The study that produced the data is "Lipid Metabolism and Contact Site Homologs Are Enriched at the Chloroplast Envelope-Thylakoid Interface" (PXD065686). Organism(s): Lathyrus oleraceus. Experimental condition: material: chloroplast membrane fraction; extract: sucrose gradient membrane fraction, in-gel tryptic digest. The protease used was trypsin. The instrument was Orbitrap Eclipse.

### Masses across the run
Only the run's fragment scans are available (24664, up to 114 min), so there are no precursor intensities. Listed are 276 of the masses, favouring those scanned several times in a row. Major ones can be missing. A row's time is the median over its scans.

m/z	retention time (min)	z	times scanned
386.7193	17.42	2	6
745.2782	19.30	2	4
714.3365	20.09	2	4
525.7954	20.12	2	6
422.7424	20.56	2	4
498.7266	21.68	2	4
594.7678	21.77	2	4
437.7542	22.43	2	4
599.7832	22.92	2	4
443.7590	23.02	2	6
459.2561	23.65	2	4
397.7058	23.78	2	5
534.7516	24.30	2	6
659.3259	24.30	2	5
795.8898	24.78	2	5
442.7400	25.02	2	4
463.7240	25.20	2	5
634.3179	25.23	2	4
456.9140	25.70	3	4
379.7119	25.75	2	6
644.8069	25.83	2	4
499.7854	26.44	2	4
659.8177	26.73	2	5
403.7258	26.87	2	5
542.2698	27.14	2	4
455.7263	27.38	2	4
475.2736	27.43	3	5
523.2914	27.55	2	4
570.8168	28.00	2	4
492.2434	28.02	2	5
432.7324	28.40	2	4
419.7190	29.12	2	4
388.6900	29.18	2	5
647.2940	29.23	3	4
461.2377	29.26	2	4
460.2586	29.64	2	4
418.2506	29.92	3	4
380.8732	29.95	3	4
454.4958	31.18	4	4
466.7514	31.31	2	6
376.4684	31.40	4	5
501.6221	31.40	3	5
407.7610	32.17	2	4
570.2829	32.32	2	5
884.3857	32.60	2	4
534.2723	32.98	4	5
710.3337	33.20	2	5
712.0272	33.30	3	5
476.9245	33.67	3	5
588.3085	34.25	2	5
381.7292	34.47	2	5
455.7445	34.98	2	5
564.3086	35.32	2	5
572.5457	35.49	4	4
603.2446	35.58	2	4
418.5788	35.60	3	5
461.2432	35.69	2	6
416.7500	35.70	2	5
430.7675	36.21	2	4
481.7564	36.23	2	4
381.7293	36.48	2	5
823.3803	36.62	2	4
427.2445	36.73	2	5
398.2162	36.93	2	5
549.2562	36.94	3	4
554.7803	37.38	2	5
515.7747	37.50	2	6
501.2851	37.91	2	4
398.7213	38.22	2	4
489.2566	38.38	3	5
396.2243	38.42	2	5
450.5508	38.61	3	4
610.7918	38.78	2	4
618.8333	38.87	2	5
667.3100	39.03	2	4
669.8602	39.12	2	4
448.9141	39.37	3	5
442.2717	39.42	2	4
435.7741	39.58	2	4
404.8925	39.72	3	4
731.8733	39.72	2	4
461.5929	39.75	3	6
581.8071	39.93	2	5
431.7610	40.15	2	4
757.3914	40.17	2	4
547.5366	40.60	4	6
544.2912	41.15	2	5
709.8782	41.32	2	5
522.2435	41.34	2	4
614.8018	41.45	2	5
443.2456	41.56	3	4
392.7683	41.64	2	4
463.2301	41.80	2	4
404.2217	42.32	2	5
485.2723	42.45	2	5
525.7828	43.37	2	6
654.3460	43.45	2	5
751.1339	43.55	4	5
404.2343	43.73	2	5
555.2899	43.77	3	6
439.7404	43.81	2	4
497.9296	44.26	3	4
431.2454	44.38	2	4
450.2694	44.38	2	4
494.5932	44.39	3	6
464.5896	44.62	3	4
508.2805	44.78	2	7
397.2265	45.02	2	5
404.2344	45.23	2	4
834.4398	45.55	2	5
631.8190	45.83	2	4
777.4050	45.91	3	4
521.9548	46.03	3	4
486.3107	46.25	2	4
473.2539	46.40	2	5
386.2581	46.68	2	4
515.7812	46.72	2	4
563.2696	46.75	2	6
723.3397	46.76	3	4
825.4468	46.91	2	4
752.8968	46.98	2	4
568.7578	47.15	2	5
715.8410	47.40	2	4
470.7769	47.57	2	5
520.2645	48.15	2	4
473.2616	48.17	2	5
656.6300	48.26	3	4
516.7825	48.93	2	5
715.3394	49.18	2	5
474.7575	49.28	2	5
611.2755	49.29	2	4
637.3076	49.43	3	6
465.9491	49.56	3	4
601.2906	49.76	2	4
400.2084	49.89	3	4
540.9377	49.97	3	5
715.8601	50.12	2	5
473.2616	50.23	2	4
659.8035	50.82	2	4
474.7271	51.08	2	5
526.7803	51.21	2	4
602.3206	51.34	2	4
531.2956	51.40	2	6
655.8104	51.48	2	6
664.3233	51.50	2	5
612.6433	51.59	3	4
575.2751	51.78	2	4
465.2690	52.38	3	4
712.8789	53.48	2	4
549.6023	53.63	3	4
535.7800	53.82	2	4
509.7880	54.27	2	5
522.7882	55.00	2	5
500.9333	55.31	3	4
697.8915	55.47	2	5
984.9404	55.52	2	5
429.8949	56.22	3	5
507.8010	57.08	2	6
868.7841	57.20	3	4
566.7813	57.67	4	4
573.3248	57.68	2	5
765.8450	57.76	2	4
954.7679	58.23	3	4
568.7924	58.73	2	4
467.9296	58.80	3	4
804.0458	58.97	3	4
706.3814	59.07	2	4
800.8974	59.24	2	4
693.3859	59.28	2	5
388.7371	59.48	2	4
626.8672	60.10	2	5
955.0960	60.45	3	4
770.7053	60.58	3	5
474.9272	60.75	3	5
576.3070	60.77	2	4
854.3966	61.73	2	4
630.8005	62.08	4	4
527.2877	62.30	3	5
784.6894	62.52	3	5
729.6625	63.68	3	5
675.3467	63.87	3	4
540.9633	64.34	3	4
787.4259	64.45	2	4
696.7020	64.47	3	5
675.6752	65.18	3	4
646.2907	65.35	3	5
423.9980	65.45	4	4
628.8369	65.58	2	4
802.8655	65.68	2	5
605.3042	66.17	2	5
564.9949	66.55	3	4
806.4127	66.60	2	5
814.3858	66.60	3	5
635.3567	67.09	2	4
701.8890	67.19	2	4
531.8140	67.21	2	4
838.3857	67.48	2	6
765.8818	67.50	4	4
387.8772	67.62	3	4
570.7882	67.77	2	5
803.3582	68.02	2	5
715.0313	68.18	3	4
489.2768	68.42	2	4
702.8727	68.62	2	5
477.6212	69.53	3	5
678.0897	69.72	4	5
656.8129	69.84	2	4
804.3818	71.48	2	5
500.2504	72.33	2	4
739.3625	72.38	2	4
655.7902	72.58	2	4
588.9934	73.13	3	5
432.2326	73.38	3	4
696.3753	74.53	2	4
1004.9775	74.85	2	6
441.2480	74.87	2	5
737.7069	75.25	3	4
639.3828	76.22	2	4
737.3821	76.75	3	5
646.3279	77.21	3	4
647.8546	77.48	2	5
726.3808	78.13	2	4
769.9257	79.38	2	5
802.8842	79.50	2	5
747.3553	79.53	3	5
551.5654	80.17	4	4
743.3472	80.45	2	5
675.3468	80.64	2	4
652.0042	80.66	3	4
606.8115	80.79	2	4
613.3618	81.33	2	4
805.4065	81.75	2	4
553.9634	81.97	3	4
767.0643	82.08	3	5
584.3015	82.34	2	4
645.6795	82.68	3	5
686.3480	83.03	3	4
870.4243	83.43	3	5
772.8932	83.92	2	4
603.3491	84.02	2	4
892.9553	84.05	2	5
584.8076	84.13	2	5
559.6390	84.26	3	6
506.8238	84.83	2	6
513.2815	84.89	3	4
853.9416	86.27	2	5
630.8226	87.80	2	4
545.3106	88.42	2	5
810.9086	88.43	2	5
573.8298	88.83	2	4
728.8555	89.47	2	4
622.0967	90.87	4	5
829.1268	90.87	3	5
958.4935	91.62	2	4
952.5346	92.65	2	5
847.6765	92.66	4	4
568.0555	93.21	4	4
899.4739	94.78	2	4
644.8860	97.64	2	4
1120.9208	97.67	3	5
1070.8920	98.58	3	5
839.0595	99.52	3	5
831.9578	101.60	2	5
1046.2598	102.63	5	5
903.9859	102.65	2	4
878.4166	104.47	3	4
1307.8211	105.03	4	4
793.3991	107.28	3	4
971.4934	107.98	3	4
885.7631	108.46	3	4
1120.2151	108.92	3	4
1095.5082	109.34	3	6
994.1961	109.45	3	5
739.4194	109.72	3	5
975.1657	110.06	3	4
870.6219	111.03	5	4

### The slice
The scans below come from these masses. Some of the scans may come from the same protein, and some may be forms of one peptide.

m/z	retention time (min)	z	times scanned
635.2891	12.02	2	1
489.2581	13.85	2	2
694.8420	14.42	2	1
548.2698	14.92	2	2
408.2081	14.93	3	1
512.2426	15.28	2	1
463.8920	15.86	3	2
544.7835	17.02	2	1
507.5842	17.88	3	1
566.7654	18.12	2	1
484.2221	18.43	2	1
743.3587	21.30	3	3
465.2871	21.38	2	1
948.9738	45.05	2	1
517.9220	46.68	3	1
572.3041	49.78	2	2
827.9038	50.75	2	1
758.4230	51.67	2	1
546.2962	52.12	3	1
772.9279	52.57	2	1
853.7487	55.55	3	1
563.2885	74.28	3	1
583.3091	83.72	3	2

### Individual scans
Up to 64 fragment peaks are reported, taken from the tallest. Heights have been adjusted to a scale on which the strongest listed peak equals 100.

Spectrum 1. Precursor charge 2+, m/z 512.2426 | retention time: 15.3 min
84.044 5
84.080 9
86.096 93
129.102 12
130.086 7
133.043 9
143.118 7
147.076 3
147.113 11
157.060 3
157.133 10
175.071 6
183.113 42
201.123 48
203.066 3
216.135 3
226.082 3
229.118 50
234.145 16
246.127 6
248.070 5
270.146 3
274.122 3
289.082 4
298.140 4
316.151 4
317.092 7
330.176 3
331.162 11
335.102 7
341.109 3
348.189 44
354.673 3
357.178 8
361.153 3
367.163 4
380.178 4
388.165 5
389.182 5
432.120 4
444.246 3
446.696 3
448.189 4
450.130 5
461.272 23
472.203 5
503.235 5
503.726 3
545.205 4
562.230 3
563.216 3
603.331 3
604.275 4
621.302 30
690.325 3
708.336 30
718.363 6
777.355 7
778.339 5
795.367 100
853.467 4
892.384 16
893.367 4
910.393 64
Leading candidate: LDSSC[Carbamidomethyl]INSK (confident)
Assignments:
* 84.080 = immonium K-NH3
* 86.096 = immonium L/I
* 129.102 = y_1-H2O
* 130.086 = y_1-NH3
* 133.043 = immonium C(cam)
* 147.076 = internal SS-CO
* 147.113 = y_1
* 157.060 = internal SS-H2O
* 175.071 = internal SS
* 201.123 = a_2
* 203.066 = internal DS
* 216.135 = y_2-H2O
* 229.118 = b_2
* 234.145 = y_2
* 246.127 = internal C[Carbamidomethyl]I-CO
* 248.070 = internal SC[Carbamidomethyl]
* 274.122 = internal C[Carbamidomethyl]I
* 298.140 = b_3-H2O
* 316.151 = b_3
* 317.092 = internal SSC[Carbamidomethyl]-H2O
* 330.176 = y_3-H2O
* 331.162 = y_3-NH3
* 335.102 = internal SSC[Carbamidomethyl]
* 348.189 = y_3
* 354.673 = y_6(2+)
* 361.153 = internal SC[Carbamidomethyl]I
* 388.165 = internal C[Carbamidomethyl]IN
* 389.182 = y_7-H2O(2+)
* 444.246 = y_4-NH3
* 446.696 = y_8-H2O(2+)
* 448.189 = internal SSC[Carbamidomethyl]I
* 450.130 = internal DSSC[Carbamidomethyl]
* 461.272 = y_4
* 503.235 = precursor-H2O(2+)
* 503.726 = precursor-NH3(2+)
* 545.205 = b_5-H2O
* 563.216 = b_5
* 604.275 = y_5-NH3
* 621.302 = y_5
* 690.325 = y_6-H2O
* 708.336 = y_6
* 777.355 = y_7-H2O
* 778.339 = y_7-NH3
* 795.367 = y_7
* 892.384 = y_8-H2O
* 893.367 = y_8-NH3
* 910.393 = y_8

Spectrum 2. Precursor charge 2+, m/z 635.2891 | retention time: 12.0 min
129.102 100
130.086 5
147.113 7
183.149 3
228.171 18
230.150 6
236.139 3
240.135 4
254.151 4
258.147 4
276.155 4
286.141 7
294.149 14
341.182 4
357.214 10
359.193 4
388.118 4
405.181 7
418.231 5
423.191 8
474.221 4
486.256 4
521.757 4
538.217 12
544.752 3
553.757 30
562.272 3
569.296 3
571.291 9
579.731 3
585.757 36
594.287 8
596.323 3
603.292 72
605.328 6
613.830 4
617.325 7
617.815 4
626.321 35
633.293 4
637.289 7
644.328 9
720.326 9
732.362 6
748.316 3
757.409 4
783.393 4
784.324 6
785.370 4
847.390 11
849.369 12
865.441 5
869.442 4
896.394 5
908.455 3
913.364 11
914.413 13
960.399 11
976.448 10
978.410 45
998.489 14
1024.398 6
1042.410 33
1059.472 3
Leading candidate: VKEEM[Oxidation]VDEM[Oxidation]K (confident)
Assignments:
* 129.102 = y_1-H2O
* 130.086 = y_1-NH3
* 147.113 = y_1
* 228.171 = b_2
* 230.150 = y_2-CH4SO
* 294.149 = y_2
* 357.214 = b_3
* 359.193 = y_3-CH4SO
* 405.181 = y_3-H2O
* 423.191 = y_3
* 474.221 = y_4-CH4SO
* 486.256 = b_4
* 538.217 = y_4
* 553.757 = y_9-CH4SO(2+)
* 569.296 = b_5-CH4SO
* 585.757 = y_9(2+)
* 603.292 = precursor-CH4SO(2+)
* 633.293 = b_5
* 637.289 = y_5
* 720.326 = y_6-CH4SO
* 732.362 = b_6
* 783.393 = b_7-CH4SO
* 784.324 = y_6
* 847.390 = b_7
* 849.369 = y_7-CH4SO
* 913.364 = y_7
* 978.410 = y_8-CH4SO
* 1024.398 = y_8-H2O
* 1042.410 = y_8
* 1059.472 = b_9-CH4SO

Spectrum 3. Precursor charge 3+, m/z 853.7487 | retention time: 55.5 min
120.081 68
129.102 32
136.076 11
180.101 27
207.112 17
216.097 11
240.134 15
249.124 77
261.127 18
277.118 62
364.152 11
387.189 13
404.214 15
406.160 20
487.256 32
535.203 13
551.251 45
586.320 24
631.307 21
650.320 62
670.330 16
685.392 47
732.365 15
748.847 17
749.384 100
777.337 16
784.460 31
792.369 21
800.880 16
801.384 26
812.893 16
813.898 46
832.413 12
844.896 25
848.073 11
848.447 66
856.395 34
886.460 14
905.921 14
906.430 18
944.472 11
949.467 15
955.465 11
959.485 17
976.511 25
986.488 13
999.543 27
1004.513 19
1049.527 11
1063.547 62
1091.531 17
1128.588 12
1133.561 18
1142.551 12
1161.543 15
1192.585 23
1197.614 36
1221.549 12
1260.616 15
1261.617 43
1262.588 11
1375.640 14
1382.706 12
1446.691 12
Leading candidate: FEEEKNKVESFESQVVVM[Oxidation]QEK (confident)
Assignments:
* 120.081 = immonium F
* 129.102 = y_1-H2O
* 216.097 = internal SQ
* 249.124 = a_2
* 277.118 = b_2
* 364.152 = internal ESF
* 387.189 = y_3-NH3
* 404.214 = y_3
* 406.160 = b_3
* 535.203 = b_4
* 551.251 = y_4
* 586.320 = y_5-CH4SO
* 650.320 = y_5
* 670.330 = y_11(2+)
* 685.392 = y_6-CH4SO
* 732.365 = y_6-NH3
* 748.847 = b_12(2+)
* 749.384 = y_6
* 777.337 = b_6
* 784.460 = y_7-CH4SO
* 792.369 = b_13(2+)
* 832.413 = precursor-CH4SO(3+)
* 848.073 = precursor-NH3(3+)
* 848.447 = y_7
* 856.395 = b_14(2+)
* 905.921 = b_15(2+)
* 906.430 = b_15(2+) isotope
* 955.465 = b_16(2+)
* 959.485 = y_8-NH3
* 976.511 = y_8
* 986.488 = b_8-H2O
* 999.543 = y_9-CH4SO
* 1004.513 = b_8
* 1063.547 = y_9
* 1128.588 = y_10-CH4SO
* 1133.561 = b_9
* 1142.551 = b_19(2+)
* 1192.585 = y_10

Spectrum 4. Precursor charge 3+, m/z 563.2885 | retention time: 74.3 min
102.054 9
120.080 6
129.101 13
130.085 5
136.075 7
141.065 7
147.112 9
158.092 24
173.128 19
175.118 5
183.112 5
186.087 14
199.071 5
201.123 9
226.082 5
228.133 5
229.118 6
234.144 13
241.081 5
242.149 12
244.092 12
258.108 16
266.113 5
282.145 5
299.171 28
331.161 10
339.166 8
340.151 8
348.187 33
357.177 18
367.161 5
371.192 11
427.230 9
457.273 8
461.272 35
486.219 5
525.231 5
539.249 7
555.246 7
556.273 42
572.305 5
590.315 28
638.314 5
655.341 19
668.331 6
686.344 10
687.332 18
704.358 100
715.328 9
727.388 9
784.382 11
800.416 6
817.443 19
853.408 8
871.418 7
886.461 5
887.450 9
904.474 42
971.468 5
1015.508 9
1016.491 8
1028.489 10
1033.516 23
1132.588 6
Leading candidate: NAIQEVESLNELNSK (confident)
Assignments:
* 102.054 = immonium E
* 129.101 = y_1-H2O
* 130.085 = y_1-NH3
* 147.112 = y_1
* 158.092 = a_2
* 173.128 = internal SL-CO
* 183.112 = internal SL-H2O
* 186.087 = b_2
* 201.123 = internal SL
* 226.082 = internal NE-H2O
* 228.133 = internal LN
* 229.118 = internal EV
* 234.144 = y_2
* 242.149 = internal IQ
* 244.092 = internal NE
* 258.108 = internal QE
* 282.145 = b_3-NH3
* 299.171 = b_3
* 331.161 = y_3-NH3
* 339.166 = internal QEV-H2O
* 348.187 = y_3
* 357.177 = internal QEV
* 371.192 = internal IQE
* 427.230 = b_4
* 461.272 = y_4
* 486.219 = internal QEVE
* 539.249 = b_5-NH3
* 556.273 = b_5
* 572.305 = y_5-H2O
* 590.315 = y_5
* 638.314 = b_6-NH3
* 655.341 = b_6
* 686.344 = y_6-H2O
* 687.332 = y_6-NH3
* 704.358 = y_6
* 784.382 = b_7
* 800.416 = y_7-NH3
* 817.443 = y_7
* 853.408 = b_8-H2O
* 871.418 = b_8
* 886.461 = y_8-H2O
* 887.450 = y_8-NH3
* 904.474 = y_8
* 1015.508 = y_9-H2O
* 1016.491 = y_9-NH3
* 1033.516 = y_9
* 1132.588 = y_10

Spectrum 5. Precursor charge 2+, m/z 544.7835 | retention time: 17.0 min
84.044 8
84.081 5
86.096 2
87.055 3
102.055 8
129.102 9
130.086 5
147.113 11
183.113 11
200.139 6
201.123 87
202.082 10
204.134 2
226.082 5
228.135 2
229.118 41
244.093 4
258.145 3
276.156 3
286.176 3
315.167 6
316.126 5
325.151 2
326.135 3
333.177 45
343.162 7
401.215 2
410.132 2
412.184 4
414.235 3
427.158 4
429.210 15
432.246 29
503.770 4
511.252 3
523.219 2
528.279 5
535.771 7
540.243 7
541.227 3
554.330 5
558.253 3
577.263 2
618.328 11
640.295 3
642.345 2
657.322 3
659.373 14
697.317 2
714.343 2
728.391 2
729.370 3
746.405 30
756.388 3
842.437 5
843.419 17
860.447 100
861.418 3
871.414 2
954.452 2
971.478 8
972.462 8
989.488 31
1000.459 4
Leading candidate: VENSNLVGEK (confident)
Assignments:
* 84.044 = immonium E-H2O
* 84.081 = immonium K-NH3
* 86.096 = immonium L/I
* 87.055 = immonium N
* 102.055 = immonium E
* 129.102 = y_1-H2O
* 130.086 = y_1-NH3
* 147.113 = y_1
* 200.139 = internal NL-CO
* 201.123 = a_2
* 202.082 = internal NS
* 226.082 = internal EN-H2O
* 228.135 = internal NL
* 229.118 = b_2
* 244.093 = internal EN
* 258.145 = y_2-H2O
* 276.156 = y_2
* 315.167 = a_3
* 316.126 = internal NSN
* 325.151 = b_3-H2O
* 326.135 = b_3-NH3
* 333.177 = y_3
* 343.162 = b_3
* 412.184 = b_4-H2O
* 414.235 = y_4-H2O
* 429.210 = internal NSNL
* 432.246 = y_4
* 640.295 = b_6-NH3
* 642.345 = y_6-NH3
* 657.322 = b_6
* 659.373 = y_6
* 728.391 = y_7-H2O
* 746.405 = y_7
* 756.388 = b_7
* 842.437 = y_8-H2O
* 843.419 = y_8-NH3
* 860.447 = y_8
* 971.478 = y_9-H2O
* 972.462 = y_9-NH3
* 989.488 = y_9

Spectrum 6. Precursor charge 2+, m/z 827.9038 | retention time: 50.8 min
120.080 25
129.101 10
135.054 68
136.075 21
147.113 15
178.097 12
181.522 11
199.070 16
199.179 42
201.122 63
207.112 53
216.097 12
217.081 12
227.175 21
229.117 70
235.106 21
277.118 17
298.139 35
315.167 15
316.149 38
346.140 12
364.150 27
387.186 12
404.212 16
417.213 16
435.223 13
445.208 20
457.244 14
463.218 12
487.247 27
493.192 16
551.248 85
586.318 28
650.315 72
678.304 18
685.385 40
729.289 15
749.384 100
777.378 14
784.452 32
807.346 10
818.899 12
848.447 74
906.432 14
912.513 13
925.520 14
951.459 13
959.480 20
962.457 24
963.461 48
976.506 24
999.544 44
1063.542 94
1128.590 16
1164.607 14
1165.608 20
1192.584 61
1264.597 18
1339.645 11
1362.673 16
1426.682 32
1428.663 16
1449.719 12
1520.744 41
Compared with scan 3, this peptide measures about 904.43 Da lighter. Shared peaks include that scan's y_3, y_4, y_5, y_6, y_7, y_8, y_9 and y_10.
Leading candidate: VESFESQVVVM[Oxidation]QEK (confident)
Assignments:
* 120.080 = immonium F
* 129.101 = y_1-H2O
* 147.113 = y_1
* 199.070 = internal ES-H2O
* 201.122 = a_2
* 207.112 = internal SF-CO
* 216.097 = internal SQ
* 217.081 = internal ES
* 229.117 = b_2
* 235.106 = internal SF
* 277.118 = internal FE
* 298.139 = b_3-H2O
* 315.167 = internal SQV
* 316.149 = b_3
* 346.140 = internal ESF-H2O
* 364.150 = internal ESF
* 387.186 = y_3-NH3
* 404.212 = y_3
* 435.223 = a_4
* 445.208 = b_4-H2O
* 463.218 = b_4
* 487.247 = y_4-CH4SO
* 493.192 = internal ESFE
* 551.248 = y_4
* 586.318 = y_5-CH4SO
* 650.315 = y_5
* 685.385 = y_6-CH4SO
* 749.384 = y_6
* 784.452 = y_7-CH4SO
* 807.346 = b_7
* 818.899 = precursor-H2O(2+)
* 848.447 = y_7
* 912.513 = y_8-CH4SO
* 959.480 = y_8-NH3
* 976.506 = y_8
* 999.544 = y_9-CH4SO
* 1063.542 = y_9
* 1128.590 = y_10-CH4SO
* 1192.584 = y_10
* 1339.645 = y_11
* 1426.682 = y_12

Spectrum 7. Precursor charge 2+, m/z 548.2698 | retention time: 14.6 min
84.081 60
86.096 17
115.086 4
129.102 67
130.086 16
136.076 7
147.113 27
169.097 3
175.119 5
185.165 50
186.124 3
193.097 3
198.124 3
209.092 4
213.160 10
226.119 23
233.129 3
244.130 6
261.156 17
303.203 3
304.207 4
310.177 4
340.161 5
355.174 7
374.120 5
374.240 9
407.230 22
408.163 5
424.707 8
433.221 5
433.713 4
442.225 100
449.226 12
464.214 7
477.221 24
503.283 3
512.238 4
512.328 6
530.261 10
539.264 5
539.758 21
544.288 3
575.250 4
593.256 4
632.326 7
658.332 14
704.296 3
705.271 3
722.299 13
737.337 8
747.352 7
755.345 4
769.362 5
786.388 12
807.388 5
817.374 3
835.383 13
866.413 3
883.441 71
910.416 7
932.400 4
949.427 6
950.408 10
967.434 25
Leading candidate: KGYDEELNK (confident)
Assignments:
* 84.081 = immonium K-NH3
* 86.096 = immonium L/I
* 129.102 = y_1-H2O
* 130.086 = y_1-NH3
* 136.076 = immonium Y
* 147.113 = y_1
* 169.097 = b_2-NH3
* 186.124 = b_2
* 244.130 = y_2-NH3
* 261.156 = y_2
* 374.120 = internal DEE
* 374.240 = y_3
* 464.214 = b_4
* 503.283 = y_4
* 539.264 = precursor-H2O(2+)
* 539.758 = precursor-NH3(2+)
* 575.250 = b_5-H2O
* 593.256 = b_5
* 632.326 = y_5
* 705.271 = b_6-NH3
* 722.299 = b_6
* 747.352 = y_6
* 807.388 = a_7
* 817.374 = b_7-H2O
* 835.383 = b_7
* 910.416 = y_7
* 932.400 = b_8-NH3
* 949.427 = b_8
* 950.408 = y_8-NH3
* 967.434 = y_8

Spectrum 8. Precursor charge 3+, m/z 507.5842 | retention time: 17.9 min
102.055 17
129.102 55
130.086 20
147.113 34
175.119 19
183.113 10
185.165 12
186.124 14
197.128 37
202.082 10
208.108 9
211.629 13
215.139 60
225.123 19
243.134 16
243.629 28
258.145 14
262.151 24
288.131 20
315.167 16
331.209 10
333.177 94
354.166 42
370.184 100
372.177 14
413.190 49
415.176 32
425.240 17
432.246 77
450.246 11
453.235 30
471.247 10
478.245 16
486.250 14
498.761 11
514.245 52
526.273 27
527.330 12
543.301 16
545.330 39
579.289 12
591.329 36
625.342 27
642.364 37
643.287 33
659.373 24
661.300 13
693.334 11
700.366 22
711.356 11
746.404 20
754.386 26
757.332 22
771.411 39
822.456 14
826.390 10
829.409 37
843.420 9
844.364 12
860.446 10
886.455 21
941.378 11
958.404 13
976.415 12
Against scan 5, the neutral mass is about 432.18 Da heavier. Recurring here: that scan's y_1, y_3, y_4, y_6, y_7 and y_8. Shifted by that mass: that scan's b_2 to 661.300 (b_5 here).
Leading candidate: EM[Oxidation]RVENSNLVGEK (confident)
Assignments:
* 102.055 = a_1
* 129.102 = y_1-H2O
* 130.086 = y_1-NH3
* 147.113 = y_1
* 258.145 = y_2-H2O
* 315.167 = y_3-H2O
* 333.177 = y_3
* 415.176 = b_3-H2O
* 432.246 = y_4
* 486.250 = precursor-CH4SO(3+)
* 514.245 = b_4-H2O
* 545.330 = y_5
* 643.287 = b_5-H2O
* 659.373 = y_6
* 661.300 = b_5
* 746.404 = y_7
* 757.332 = b_6-H2O
* 843.420 = y_8-NH3
* 844.364 = b_7-H2O
* 860.446 = y_8
* 958.404 = b_8-H2O
* 976.415 = b_8

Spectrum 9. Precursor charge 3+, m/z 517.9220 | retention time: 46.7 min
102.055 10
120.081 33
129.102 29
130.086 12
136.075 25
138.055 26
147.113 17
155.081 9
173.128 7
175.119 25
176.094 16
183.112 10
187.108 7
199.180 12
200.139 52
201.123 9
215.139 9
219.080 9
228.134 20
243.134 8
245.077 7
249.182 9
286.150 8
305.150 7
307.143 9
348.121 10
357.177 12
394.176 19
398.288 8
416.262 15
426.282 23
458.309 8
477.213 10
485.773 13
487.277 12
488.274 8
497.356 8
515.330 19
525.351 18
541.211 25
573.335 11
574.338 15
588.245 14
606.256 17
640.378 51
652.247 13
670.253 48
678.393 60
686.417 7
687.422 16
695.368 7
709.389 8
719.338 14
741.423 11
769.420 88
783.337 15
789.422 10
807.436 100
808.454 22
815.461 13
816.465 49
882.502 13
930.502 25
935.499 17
Leading candidate: LRGVVDELEM[Oxidation]SC[Carbamidomethyl]K (confident)
Assignments:
* 102.055 = immonium E
* 129.102 = y_1-H2O
* 130.086 = y_1-NH3
* 147.113 = y_1
* 307.143 = y_2
* 394.176 = y_3
* 398.288 = a_4
* 426.282 = b_4
* 477.213 = y_4-CH4SO
* 497.356 = a_5
* 525.351 = b_5
* 541.211 = y_4
* 606.256 = y_5-CH4SO
* 640.378 = b_6
* 652.247 = y_5-H2O
* 670.253 = y_5
* 719.338 = y_6-CH4SO
* 741.423 = a_7
* 769.420 = b_7
* 783.337 = y_6
* 882.502 = b_8
Probably mixed in: AM[Oxidation]EIDALVR/2 at m/z 517.27, with y_1 175.119, b_2 219.080, b_3 348.121, y_4 458.309, y_5 573.335, y_6 686.417, y_7 815.461

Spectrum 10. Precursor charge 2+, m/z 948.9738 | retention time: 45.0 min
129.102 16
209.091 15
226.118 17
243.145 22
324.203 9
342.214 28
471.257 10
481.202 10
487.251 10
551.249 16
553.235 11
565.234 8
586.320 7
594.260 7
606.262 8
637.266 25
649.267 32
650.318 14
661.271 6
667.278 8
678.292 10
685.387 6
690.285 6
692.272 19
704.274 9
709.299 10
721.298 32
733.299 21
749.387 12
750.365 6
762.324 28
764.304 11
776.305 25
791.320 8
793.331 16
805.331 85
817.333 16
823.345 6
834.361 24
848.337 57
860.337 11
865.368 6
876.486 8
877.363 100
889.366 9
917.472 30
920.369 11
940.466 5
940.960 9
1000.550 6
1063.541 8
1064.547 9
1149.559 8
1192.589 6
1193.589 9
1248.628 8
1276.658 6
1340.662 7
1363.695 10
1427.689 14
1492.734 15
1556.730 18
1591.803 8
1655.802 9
Compared with scan 6, this peptide measures about 242.14 Da heavier. The peaks in common include that scan's y_4, y_5, y_6, y_9 and y_10. Shifted by that mass: that scan's b_2 to 471.257 (b_4 here).
Leading candidate: NKVESFESQVVVM[Oxidation]QEK (probable)
Assignments:
* 129.102 = y_1-H2O
* 226.118 = b_2-NH3
* 243.145 = b_2
* 324.203 = b_3-H2O
* 342.214 = b_3
* 471.257 = b_4
* 487.251 = y_4-CH4SO
* 551.249 = y_4
* 586.320 = y_5-CH4SO
* 650.318 = y_5
* 685.387 = y_6-CH4SO
* 749.387 = y_6
* 940.466 = precursor-NH3(2+)
* 940.960 = precursor-NH3(2+) isotope
* 1063.541 = y_9
* 1064.547 = y_9 isotope
* 1192.589 = y_10

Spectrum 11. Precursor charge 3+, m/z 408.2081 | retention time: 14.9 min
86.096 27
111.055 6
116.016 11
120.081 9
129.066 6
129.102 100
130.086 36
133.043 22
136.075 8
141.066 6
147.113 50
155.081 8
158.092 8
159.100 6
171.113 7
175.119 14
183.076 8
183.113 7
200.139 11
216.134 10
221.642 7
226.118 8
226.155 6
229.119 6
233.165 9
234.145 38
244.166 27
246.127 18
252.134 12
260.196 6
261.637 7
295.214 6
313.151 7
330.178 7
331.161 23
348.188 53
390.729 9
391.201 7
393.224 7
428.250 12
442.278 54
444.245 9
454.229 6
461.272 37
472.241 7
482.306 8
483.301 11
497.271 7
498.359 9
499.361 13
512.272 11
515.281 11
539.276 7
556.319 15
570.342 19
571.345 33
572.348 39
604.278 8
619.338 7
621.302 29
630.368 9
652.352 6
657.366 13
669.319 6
Compared with scan 1, this peptide measures about 199.13 Da heavier. Recurring here: that scan's y_1, y_2, y_3, y_4 and y_5. Shifted by that mass: scan 1's b_2 to 428.250 (b_4 here), b_3 to 515.281 (b_5 here).
Leading candidate: AKLDSSC[Carbamidomethyl]INSK (confident)
Assignments:
* 86.096 = immonium L/I
* 129.102 = y_1-H2O
* 130.086 = y_1-NH3
* 133.043 = immonium C(cam)
* 147.113 = y_1
* 183.113 = b_2-NH3
* 200.139 = b_2
* 216.134 = y_2-H2O
* 234.145 = y_2
* 295.214 = b_3-H2O
* 330.178 = y_3-H2O
* 331.161 = y_3-NH3
* 348.188 = y_3
* 428.250 = b_4
* 444.245 = y_4-NH3
* 461.272 = y_4
* 497.271 = b_5-H2O
* 515.281 = b_5
* 604.278 = y_5-NH3
* 621.302 = y_5

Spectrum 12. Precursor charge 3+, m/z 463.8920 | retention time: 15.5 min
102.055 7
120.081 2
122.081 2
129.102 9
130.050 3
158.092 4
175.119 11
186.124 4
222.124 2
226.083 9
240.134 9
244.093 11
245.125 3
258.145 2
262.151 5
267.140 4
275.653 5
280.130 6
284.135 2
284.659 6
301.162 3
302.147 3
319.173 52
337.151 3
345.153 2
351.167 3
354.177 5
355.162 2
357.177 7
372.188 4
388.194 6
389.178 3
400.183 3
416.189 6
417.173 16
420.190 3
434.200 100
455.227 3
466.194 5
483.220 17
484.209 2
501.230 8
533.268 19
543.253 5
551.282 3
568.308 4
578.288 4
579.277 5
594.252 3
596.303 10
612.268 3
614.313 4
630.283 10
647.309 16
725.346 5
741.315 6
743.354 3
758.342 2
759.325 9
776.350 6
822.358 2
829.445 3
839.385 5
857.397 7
Leading candidate: EKNEIENVN[Deamidated]GSR (confident)
Assignments:
* 102.055 = a_1
* 158.092 = y_1-NH3
* 175.119 = y_1
* 226.083 = internal NE-H2O
* 240.134 = b_2-H2O
* 244.093 = internal NE
* 245.125 = y_2-NH3
* 258.145 = b_2
* 262.151 = y_2
* 267.140 = y_5(2+)
* 301.162 = y_3-H2O
* 302.147 = y_3-NH3
* 319.173 = y_3
* 354.177 = b_3-H2O
* 355.162 = b_3-NH3
* 357.177 = internal NEI
* 372.188 = b_3
* 416.189 = y_4-H2O
* 417.173 = y_4-NH3
* 434.200 = y_4
* 483.220 = b_4-H2O
* 484.209 = b_4-NH3
* 501.230 = b_4
* 533.268 = y_5
* 596.303 = b_5-H2O
* 614.313 = b_5
* 630.283 = y_6-NH3
* 647.309 = y_6
* 725.346 = b_6-H2O
* 743.354 = b_6
* 758.342 = y_7-H2O
* 759.325 = y_7-NH3
* 776.350 = y_7
* 839.385 = b_7-H2O
* 857.397 = b_7

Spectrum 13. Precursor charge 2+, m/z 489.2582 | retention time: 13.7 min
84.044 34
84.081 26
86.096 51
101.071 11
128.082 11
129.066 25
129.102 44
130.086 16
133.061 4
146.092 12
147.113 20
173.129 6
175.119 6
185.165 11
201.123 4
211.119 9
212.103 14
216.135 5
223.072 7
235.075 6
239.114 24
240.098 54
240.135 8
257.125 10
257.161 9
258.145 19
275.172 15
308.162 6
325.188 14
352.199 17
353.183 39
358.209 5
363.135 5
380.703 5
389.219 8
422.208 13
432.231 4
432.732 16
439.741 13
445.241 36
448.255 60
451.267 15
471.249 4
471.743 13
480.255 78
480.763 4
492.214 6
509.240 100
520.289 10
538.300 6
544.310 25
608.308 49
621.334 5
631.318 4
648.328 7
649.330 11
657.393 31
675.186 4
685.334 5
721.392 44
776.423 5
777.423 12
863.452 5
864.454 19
Leading candidate: QQLVSM[Oxidation]QK (confident)
Assignments:
* 84.044 = immonium Q-NH3
* 84.081 = immonium K-NH3
* 86.096 = immonium L/I
* 101.071 = a_1
* 129.102 = y_1-H2O
* 130.086 = y_1-NH3
* 147.113 = y_1
* 235.075 = internal SM[Oxidation]
* 239.114 = b_2-H2O
* 240.098 = b_2-NH3
* 257.125 = b_2
* 257.161 = y_2-H2O
* 258.145 = y_2-NH3
* 275.172 = y_2
* 352.199 = b_3-H2O
* 353.183 = b_3-NH3
* 358.209 = y_3-CH4SO
* 363.135 = internal SM[Oxidation]Q
* 422.208 = y_3
* 445.241 = y_4-CH4SO
* 451.267 = b_4-H2O
* 480.255 = precursor-H2O(2+)
* 492.214 = y_4-NH3
* 509.240 = y_4
* 538.300 = b_5-H2O
* 544.310 = y_5-CH4SO
* 608.308 = y_5
* 657.393 = y_6-CH4SO
* 685.334 = b_6-H2O
* 721.392 = y_6

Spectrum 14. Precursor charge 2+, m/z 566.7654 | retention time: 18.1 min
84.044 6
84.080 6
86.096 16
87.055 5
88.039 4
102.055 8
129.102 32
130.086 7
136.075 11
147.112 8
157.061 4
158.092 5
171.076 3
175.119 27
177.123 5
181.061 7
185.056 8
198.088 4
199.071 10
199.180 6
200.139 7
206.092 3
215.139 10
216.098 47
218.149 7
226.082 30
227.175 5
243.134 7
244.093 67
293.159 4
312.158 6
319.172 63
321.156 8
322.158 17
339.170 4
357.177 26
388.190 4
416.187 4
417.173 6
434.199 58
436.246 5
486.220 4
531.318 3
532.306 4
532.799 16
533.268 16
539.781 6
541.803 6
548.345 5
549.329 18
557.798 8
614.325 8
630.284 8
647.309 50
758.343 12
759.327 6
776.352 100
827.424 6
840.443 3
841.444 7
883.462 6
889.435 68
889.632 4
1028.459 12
Relative to scan 12, the neutral mass is about 257.14 Da lighter. Shared peaks include that scan's y_1, y_3, y_4, y_5, y_6 and y_7. Shifted by that mass: that scan's b_4 to 244.093 (b_2 here), b_5 to 357.177 (b_3 here), b_6 to 486.220 (b_4 here).
Leading candidate: NEIENVN[Deamidated]GSR (confident)
Assignments:
* 84.044 = immonium E-H2O
* 86.096 = immonium L/I
* 87.055 = a_1
* 102.055 = immonium E
* 158.092 = y_1-NH3
* 175.119 = y_1
* 215.139 = internal EI-CO
* 216.098 = a_2
* 226.082 = b_2-H2O
* 243.134 = internal EI
* 244.093 = b_2
* 319.172 = y_3
* 339.170 = b_3-H2O
* 357.177 = b_3
* 416.187 = y_4-H2O
* 417.173 = y_4-NH3
* 434.199 = y_4
* 486.220 = b_4
* 533.268 = y_5
* 630.284 = y_6-NH3
* 647.309 = y_6
* 758.343 = y_7-H2O
* 759.327 = y_7-NH3
* 776.352 = y_7
* 889.435 = y_8

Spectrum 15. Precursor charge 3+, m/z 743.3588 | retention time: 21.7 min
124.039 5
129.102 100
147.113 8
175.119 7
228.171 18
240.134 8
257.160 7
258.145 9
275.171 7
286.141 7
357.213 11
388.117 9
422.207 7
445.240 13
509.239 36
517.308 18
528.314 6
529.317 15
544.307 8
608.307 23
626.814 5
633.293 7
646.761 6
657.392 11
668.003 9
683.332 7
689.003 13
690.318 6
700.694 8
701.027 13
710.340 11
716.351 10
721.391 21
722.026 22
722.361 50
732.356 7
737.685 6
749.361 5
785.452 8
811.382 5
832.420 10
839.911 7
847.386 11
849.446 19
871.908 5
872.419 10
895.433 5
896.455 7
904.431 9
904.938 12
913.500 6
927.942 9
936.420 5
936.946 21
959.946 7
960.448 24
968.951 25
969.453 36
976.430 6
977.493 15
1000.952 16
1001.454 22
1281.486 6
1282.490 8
Relative to scan 2, the neutral mass is about 958.49 Da heavier. Shared peaks include that scan's b_2, b_3 and y_1.
Leading candidate: VKEEMVDEM[Dioxidation]KQQLVSM[Oxidation]QK (likely); or VKEEM[Dioxidation]VDEMKQQLVSM[Oxidation]QK (unlikely)
Assignments (best match):
* 129.102 = y_1-H2O
* 147.113 = y_1
* 228.171 = b_2
* 257.160 = y_2-H2O
* 258.145 = y_2-NH3
* 275.171 = y_2
* 357.213 = b_3
* 422.207 = y_3
* 445.240 = y_4-CH4SO
* 509.239 = y_4
* 544.307 = y_5-CH4SO
* 608.307 = y_5
* 657.392 = y_6-CH4SO
* 690.318 = b_11(2+)
* 721.391 = y_6
* 722.026 = precursor-CH4SO(3+)
* 722.361 = precursor-CH4SO(3+) isotope
* 737.685 = precursor-NH3(3+)
* 785.452 = y_7-CH4SO
* 832.420 = y_7-NH3
* 839.911 = y_14-CH4SO(2+)
* 849.446 = y_7
* 871.908 = y_14(2+)
* 968.951 = y_16-CH4SO(2+)
* 969.453 = y_16-CH4SO(2+) isotope
* 1000.952 = y_16(2+)
* 1001.454 = y_16(2+) isotope

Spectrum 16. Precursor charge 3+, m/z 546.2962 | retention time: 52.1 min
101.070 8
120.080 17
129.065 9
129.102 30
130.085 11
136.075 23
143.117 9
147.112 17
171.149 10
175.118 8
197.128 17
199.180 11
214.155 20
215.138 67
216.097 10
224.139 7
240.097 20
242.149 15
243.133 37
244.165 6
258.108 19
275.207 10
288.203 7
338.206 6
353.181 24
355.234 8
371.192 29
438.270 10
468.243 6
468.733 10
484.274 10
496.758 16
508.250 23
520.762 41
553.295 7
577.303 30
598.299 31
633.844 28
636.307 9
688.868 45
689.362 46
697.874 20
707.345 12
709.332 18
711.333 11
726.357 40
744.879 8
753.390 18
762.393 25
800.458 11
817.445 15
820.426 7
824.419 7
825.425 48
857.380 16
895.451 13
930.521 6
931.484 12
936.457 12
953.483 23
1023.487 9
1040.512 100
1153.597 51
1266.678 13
Leading candidate: IEQLLSQVQC[Carbamidomethyl]YKK (confident)
Assignments:
* 101.070 = immonium Q
* 129.102 = y_1-H2O
* 130.085 = y_1-NH3
* 136.075 = immonium Y
* 147.112 = y_1
* 214.155 = internal QL-CO
* 215.138 = a_2
* 216.097 = internal SQ
* 240.097 = internal EQ-H2O
* 242.149 = internal QL
* 243.133 = b_2
* 258.108 = internal EQ
* 275.207 = y_2
* 353.181 = b_3-H2O
* 355.234 = internal QLL
* 371.192 = b_3
* 438.270 = y_3
* 468.733 = y_7-NH3(2+)
* 484.274 = b_4
* 520.762 = y_8(2+)
* 577.303 = y_9(2+)
* 598.299 = y_4
* 633.844 = y_10(2+)
* 688.868 = y_11-H2O(2+)
* 689.362 = y_11-NH3(2+)
* 697.874 = y_11(2+)
* 709.332 = y_5-NH3
* 726.357 = y_5
* 753.390 = y_12-H2O(2+)
* 762.393 = y_12(2+)
* 825.425 = y_6
* 936.457 = y_7-NH3
* 953.483 = y_7
* 1023.487 = y_8-NH3
* 1040.512 = y_8
* 1153.597 = y_9
* 1266.678 = y_10

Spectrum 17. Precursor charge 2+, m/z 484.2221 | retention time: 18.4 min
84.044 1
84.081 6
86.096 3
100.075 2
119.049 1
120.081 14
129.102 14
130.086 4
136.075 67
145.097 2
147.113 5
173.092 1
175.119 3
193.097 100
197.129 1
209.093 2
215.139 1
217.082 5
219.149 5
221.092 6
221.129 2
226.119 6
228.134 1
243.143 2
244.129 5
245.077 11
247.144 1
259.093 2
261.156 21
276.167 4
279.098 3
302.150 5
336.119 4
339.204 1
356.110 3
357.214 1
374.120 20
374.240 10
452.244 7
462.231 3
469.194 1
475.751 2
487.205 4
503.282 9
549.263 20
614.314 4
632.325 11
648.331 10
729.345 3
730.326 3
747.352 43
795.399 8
Compared with scan 7, the neutral mass is about 128.10 Da lighter. The peaks in common include scan 7's y_1, y_2, y_3, y_4, y_5 and y_6. Moved by the same mass: that scan's b_4 to 336.119 (b_3 here).
Leading candidate: GYDEELNK (confident)
Assignments:
* 84.044 = immonium E-H2O
* 84.081 = immonium K-NH3
* 86.096 = immonium L/I
* 129.102 = y_1-H2O
* 130.086 = y_1-NH3
* 136.075 = immonium Y
* 147.113 = y_1
* 193.097 = a_2
* 217.082 = internal DE-CO
* 221.092 = b_2
* 228.134 = internal LN
* 243.143 = y_2-H2O
* 244.129 = y_2-NH3
* 245.077 = internal DE
* 259.093 = internal EE
* 261.156 = y_2
* 279.098 = internal YD
* 336.119 = b_3
* 356.110 = internal DEE-H2O
* 357.214 = y_3-NH3
* 374.120 = internal DEE
* 374.240 = y_3
* 487.205 = internal DEEL
* 503.282 = y_4
* 614.314 = y_5-H2O
* 632.325 = y_5
* 729.345 = y_6-H2O
* 730.326 = y_6-NH3
* 747.352 = y_6

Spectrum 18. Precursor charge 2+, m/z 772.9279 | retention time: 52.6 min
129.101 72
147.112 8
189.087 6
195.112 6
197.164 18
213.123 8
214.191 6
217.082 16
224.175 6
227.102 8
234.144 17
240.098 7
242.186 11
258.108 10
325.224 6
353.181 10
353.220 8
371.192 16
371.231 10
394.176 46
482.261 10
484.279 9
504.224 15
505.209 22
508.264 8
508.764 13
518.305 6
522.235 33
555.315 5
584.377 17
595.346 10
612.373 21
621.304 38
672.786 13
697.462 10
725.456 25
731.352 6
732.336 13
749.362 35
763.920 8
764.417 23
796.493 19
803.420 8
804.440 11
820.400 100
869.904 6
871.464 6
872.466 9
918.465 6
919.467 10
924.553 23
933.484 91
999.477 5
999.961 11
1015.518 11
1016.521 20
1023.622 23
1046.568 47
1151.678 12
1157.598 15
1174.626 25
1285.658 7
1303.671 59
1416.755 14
Leading candidate: KIEQLLAQVQC[Carbamidomethyl]SK (confident)
Assignments:
* 129.101 = y_1-H2O
* 147.112 = y_1
* 214.191 = a_2
* 224.175 = b_2-H2O
* 234.144 = y_2
* 240.098 = internal EQ-H2O
* 242.186 = b_2
* 258.108 = internal EQ
* 353.181 = internal IEQ-H2O
* 353.220 = b_3-H2O
* 371.192 = internal IEQ
* 371.231 = b_3
* 394.176 = y_3
* 482.261 = b_4-NH3
* 484.279 = internal IEQL
* 504.224 = y_4-H2O
* 505.209 = y_4-NH3
* 522.235 = y_4
* 584.377 = a_5
* 595.346 = b_5-NH3
* 612.373 = b_5
* 621.304 = y_5
* 697.462 = a_6
* 725.456 = b_6
* 731.352 = y_6-H2O
* 732.336 = y_6-NH3
* 749.362 = y_6
* 763.920 = precursor-H2O(2+)
* 764.417 = precursor-NH3(2+)
* 796.493 = b_7
* 820.400 = y_7
* 924.553 = b_8
* 933.484 = y_8
* 1023.622 = b_9
* 1046.568 = y_9
* 1151.678 = b_10
* 1157.598 = y_10-NH3
* 1174.626 = y_10
* 1285.658 = y_11-H2O
* 1303.671 = y_11
* 1416.755 = y_12

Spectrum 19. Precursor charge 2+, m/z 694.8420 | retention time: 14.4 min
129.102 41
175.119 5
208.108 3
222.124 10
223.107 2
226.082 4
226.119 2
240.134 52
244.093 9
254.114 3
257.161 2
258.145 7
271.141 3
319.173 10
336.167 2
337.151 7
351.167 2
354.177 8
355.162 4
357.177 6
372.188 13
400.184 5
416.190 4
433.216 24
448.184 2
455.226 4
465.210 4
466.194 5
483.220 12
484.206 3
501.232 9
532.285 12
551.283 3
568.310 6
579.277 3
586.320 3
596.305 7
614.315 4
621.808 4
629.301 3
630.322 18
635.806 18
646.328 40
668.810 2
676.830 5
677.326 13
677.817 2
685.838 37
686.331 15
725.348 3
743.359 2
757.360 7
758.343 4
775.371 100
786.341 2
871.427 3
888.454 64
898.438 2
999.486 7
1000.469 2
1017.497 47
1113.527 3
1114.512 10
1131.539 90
Compared with scan 12, this peptide measures about 0.98 Da lighter. Recurring here: scan 12's b_2, b_3, b_4, b_5, b_6, y_1 and y_3. Shifted by that mass: scan 12's y_4 to 433.216, y_5 to 532.285, y_6 to 646.328, y_7 to 775.371.
Leading candidate: EKNEIENVNGSR (confident)
Assignments:
* 175.119 = y_1
* 226.082 = internal NE-H2O
* 240.134 = b_2-H2O
* 244.093 = internal NE
* 258.145 = b_2
* 271.141 = internal VNG
* 319.173 = y_3
* 354.177 = b_3-H2O
* 355.162 = b_3-NH3
* 357.177 = internal NEI
* 372.188 = b_3
* 416.190 = y_4-NH3
* 433.216 = y_4
* 483.220 = b_4-H2O
* 484.206 = b_4-NH3
* 501.232 = b_4
* 532.285 = y_5
* 586.320 = a_5
* 596.305 = b_5-H2O
* 614.315 = b_5
* 621.808 = y_11-NH3(2+)
* 629.301 = y_6-NH3
* 630.322 = y_11(2+)
* 646.328 = y_6
* 685.838 = precursor-H2O(2+)
* 686.331 = precursor-NH3(2+)
* 725.348 = b_6-H2O
* 743.359 = b_6
* 757.360 = y_7-H2O
* 758.343 = y_7-NH3
* 775.371 = y_7
* 871.427 = y_8-NH3
* 888.454 = y_8
* 999.486 = y_9-H2O
* 1000.469 = y_9-NH3
* 1017.497 = y_9
* 1113.527 = y_10-H2O
* 1114.512 = y_10-NH3
* 1131.539 = y_10

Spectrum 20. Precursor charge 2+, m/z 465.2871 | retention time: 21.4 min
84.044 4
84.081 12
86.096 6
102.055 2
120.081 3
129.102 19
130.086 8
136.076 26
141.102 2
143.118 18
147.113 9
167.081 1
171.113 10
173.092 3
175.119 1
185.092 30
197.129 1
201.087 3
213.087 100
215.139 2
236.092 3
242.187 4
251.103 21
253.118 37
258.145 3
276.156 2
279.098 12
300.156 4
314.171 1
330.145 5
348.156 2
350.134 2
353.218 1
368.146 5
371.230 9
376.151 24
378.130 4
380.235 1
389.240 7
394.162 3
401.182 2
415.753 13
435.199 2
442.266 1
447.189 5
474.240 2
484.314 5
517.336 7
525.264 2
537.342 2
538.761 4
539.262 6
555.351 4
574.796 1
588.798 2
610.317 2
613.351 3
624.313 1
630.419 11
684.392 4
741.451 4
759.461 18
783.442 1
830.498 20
Leading candidate: VAELKLEK (confident)
Assignments:
* 84.044 = immonium E-H2O
* 84.081 = immonium K-NH3
* 86.096 = immonium L/I
* 102.055 = immonium E
* 129.102 = y_1-H2O
* 130.086 = y_1-NH3
* 143.118 = a_2
* 147.113 = y_1
* 171.113 = b_2
* 258.145 = y_2-H2O
* 276.156 = y_2
* 300.156 = b_3
* 314.171 = internal AEL
* 371.230 = y_3-H2O
* 380.235 = y_6(2+)
* 389.240 = y_3
* 415.753 = y_7(2+)
* 442.266 = internal AELK
* 484.314 = internal ELKL
* 517.336 = y_4
* 630.419 = y_5
* 741.451 = y_6-H2O
* 759.461 = y_6
* 830.498 = y_7

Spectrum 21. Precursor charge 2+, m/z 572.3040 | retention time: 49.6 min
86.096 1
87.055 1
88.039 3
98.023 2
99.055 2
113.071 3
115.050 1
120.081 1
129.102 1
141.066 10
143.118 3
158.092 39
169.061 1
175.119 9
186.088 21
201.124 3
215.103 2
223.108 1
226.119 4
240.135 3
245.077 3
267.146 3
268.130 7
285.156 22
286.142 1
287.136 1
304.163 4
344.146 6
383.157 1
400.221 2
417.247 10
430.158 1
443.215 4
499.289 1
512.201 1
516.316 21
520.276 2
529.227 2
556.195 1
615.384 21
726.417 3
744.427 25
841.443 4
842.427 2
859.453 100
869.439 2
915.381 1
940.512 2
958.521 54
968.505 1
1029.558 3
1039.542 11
Leading candidate: NAVDEVVLER (confident)
Assignments:
* 86.096 = immonium L/I
* 87.055 = a_1
* 88.039 = immonium D
* 158.092 = a_2
* 169.061 = b_2-NH3
* 175.119 = y_1
* 186.088 = b_2
* 215.103 = internal VD
* 245.077 = internal DE
* 267.146 = b_3-H2O
* 268.130 = b_3-NH3
* 285.156 = b_3
* 286.142 = internal AVD
* 287.136 = y_2-NH3
* 304.163 = y_2
* 344.146 = internal VDE
* 383.157 = b_4-NH3
* 400.221 = y_3-NH3
* 417.247 = y_3
* 443.215 = internal VDEV
* 499.289 = y_4-NH3
* 512.201 = b_5-NH3
* 516.316 = y_4
* 529.227 = b_5
* 615.384 = y_5
* 726.417 = y_6-H2O
* 744.427 = y_6
* 841.443 = y_7-H2O
* 842.427 = y_7-NH3
* 859.453 = y_7
* 940.512 = y_8-H2O
* 958.521 = y_8
* 1029.558 = y_9

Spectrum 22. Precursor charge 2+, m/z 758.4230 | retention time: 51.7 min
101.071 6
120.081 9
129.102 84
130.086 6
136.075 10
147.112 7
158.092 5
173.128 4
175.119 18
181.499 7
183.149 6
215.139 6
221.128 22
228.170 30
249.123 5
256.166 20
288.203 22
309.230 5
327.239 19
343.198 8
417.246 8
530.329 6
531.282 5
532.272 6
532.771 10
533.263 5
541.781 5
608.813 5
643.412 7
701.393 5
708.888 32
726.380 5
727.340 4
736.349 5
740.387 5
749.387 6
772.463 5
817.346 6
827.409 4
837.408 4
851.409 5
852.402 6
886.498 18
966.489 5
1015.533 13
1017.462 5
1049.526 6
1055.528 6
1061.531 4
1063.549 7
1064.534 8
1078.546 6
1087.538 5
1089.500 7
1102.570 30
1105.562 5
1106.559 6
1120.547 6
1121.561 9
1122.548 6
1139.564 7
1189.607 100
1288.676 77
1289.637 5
Leading candidate: VKVSSENEIIELR (confident)
Assignments:
* 158.092 = y_1-NH3
* 175.119 = y_1
* 228.170 = b_2
* 288.203 = y_2
* 309.230 = b_3-H2O
* 327.239 = b_3
* 417.246 = y_3
* 530.329 = y_4
* 643.412 = y_5
* 708.888 = y_12(2+)
* 726.380 = b_7-H2O
* 772.463 = y_6
* 886.498 = y_7
* 1015.533 = y_8
* 1102.570 = y_9
* 1189.607 = y_10
* 1288.676 = y_11

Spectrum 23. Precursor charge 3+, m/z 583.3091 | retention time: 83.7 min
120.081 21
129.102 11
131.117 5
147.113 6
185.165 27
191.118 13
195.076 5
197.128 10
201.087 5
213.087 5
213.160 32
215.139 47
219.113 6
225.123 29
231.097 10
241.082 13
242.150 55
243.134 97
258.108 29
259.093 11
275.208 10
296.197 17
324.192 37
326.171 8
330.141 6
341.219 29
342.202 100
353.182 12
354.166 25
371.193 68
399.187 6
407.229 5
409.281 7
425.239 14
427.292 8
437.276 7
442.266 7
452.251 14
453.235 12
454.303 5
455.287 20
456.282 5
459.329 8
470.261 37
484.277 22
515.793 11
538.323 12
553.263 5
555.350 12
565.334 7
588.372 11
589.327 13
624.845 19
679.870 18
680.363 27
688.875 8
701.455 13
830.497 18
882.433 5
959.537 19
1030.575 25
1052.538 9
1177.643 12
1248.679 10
Leading candidate: EEIQAFAEELEAIKK (confident)
Assignments:
* 120.081 = immonium F
* 129.102 = y_1-H2O
* 147.113 = y_1
* 231.097 = a_2
* 241.082 = b_2-H2O
* 259.093 = b_2
* 275.208 = y_2
* 353.182 = internal EIQ-H2O
* 354.166 = b_3-H2O
* 371.193 = internal EIQ
* 442.266 = internal EAIK
* 459.329 = y_4
* 515.793 = y_9(2+)
* 553.263 = b_5-H2O
* 588.372 = y_5
* 589.327 = y_10(2+)
* 624.845 = y_11(2+)
* 679.870 = y_12-H2O(2+)
* 680.363 = y_12-NH3(2+)
* 688.875 = y_12(2+)
* 701.455 = y_6
* 830.497 = y_7
* 959.537 = y_8
* 1030.575 = y_9
* 1177.643 = y_10
* 1248.679 = y_11

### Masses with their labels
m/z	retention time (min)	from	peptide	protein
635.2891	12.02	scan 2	VKEEM[Oxidation]VDEM[Oxidation]K	Uncharacterized protein (A0A9D4WBJ9)
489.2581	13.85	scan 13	QQLVSM[Oxidation]QK	Uncharacterized protein (A0A9D4WBJ9)
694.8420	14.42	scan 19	EKNEIENVNGSR	Uncharacterized protein (A0A9D4WBJ9)
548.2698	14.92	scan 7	KGYDEELNK	Uncharacterized protein (A0A9D4WBJ9)
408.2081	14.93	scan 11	AKLDSSC[Carbamidomethyl]INSK	Uncharacterized protein (A0A9D4WBJ9)
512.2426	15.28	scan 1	LDSSC[Carbamidomethyl]INSK	Uncharacterized protein (A0A9D4WBJ9)
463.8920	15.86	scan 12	EKNEIENVN[Deamidated]GSR	Uncharacterized protein (A0A9D4WBJ9)
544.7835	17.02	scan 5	VENSNLVGEK	Uncharacterized protein (A0A9D4WBJ9)
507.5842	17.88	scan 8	EM[Oxidation]RVENSNLVGEK	Uncharacterized protein (A0A9D4WBJ9)
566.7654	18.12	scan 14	NEIENVN[Deamidated]GSR	Uncharacterized protein (A0A9D4WBJ9)
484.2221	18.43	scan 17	GYDEELNK	Uncharacterized protein (A0A9D4WBJ9)
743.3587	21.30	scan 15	VKEEMVDEM[Dioxidation]KQQLVSM[Oxidation]QK (site uncertain)	Uncharacterized protein (A0A9D4WBJ9)
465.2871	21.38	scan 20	VAELKLEK	Uncharacterized protein (A0A9D4WBJ9)
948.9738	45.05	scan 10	NKVESFESQVVVM[Oxidation]QEK	Uncharacterized protein (A0A9D4WBJ9)
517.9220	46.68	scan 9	LRGVVDELEM[Oxidation]SC[Carbamidomethyl]K	Uncharacterized protein (A0A9D4WBJ9)
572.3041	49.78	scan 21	NAVDEVVLER	Uncharacterized protein (A0A9D4WBJ9)
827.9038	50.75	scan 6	VESFESQVVVM[Oxidation]QEK	Uncharacterized protein (A0A9D4WBJ9)
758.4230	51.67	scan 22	VKVSSENEIIELR	Uncharacterized protein (A0A9D4WBJ9)
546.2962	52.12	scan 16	IEQLLSQVQC[Carbamidomethyl]YKK	Uncharacterized protein (A0A9D4WBJ9)
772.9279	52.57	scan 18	KIEQLLAQVQC[Carbamidomethyl]SK	Uncharacterized protein (A0A9D4WBJ9)
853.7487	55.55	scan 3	FEEEKNKVESFESQVVVM[Oxidation]QEK	Uncharacterized protein (A0A9D4WBJ9)
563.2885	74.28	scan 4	NAIQEVESLNELNSK	Uncharacterized protein (A0A9D4WBJ9)
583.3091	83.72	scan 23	EEIQAFAEELEAIKK	Uncharacterized protein (A0A9D4WBJ9)

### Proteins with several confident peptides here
- Scans 1, 2, 3, 4, 5, 6, 7, 8, 9, 10, 11, 12, 13, 14, 15, 16, 17, 18, 19, 20, 21, 22 and 23: 22 peptides of Uncharacterized protein (KIW84_064008, A0A9D4WBJ9). These scans cover residues 190-201, 249-261, 309-321, 327-339, 357-371, 373-406, 420-428, 442-464, 485-492, 574-584, 617-631 and 635-652 of its 686 residues.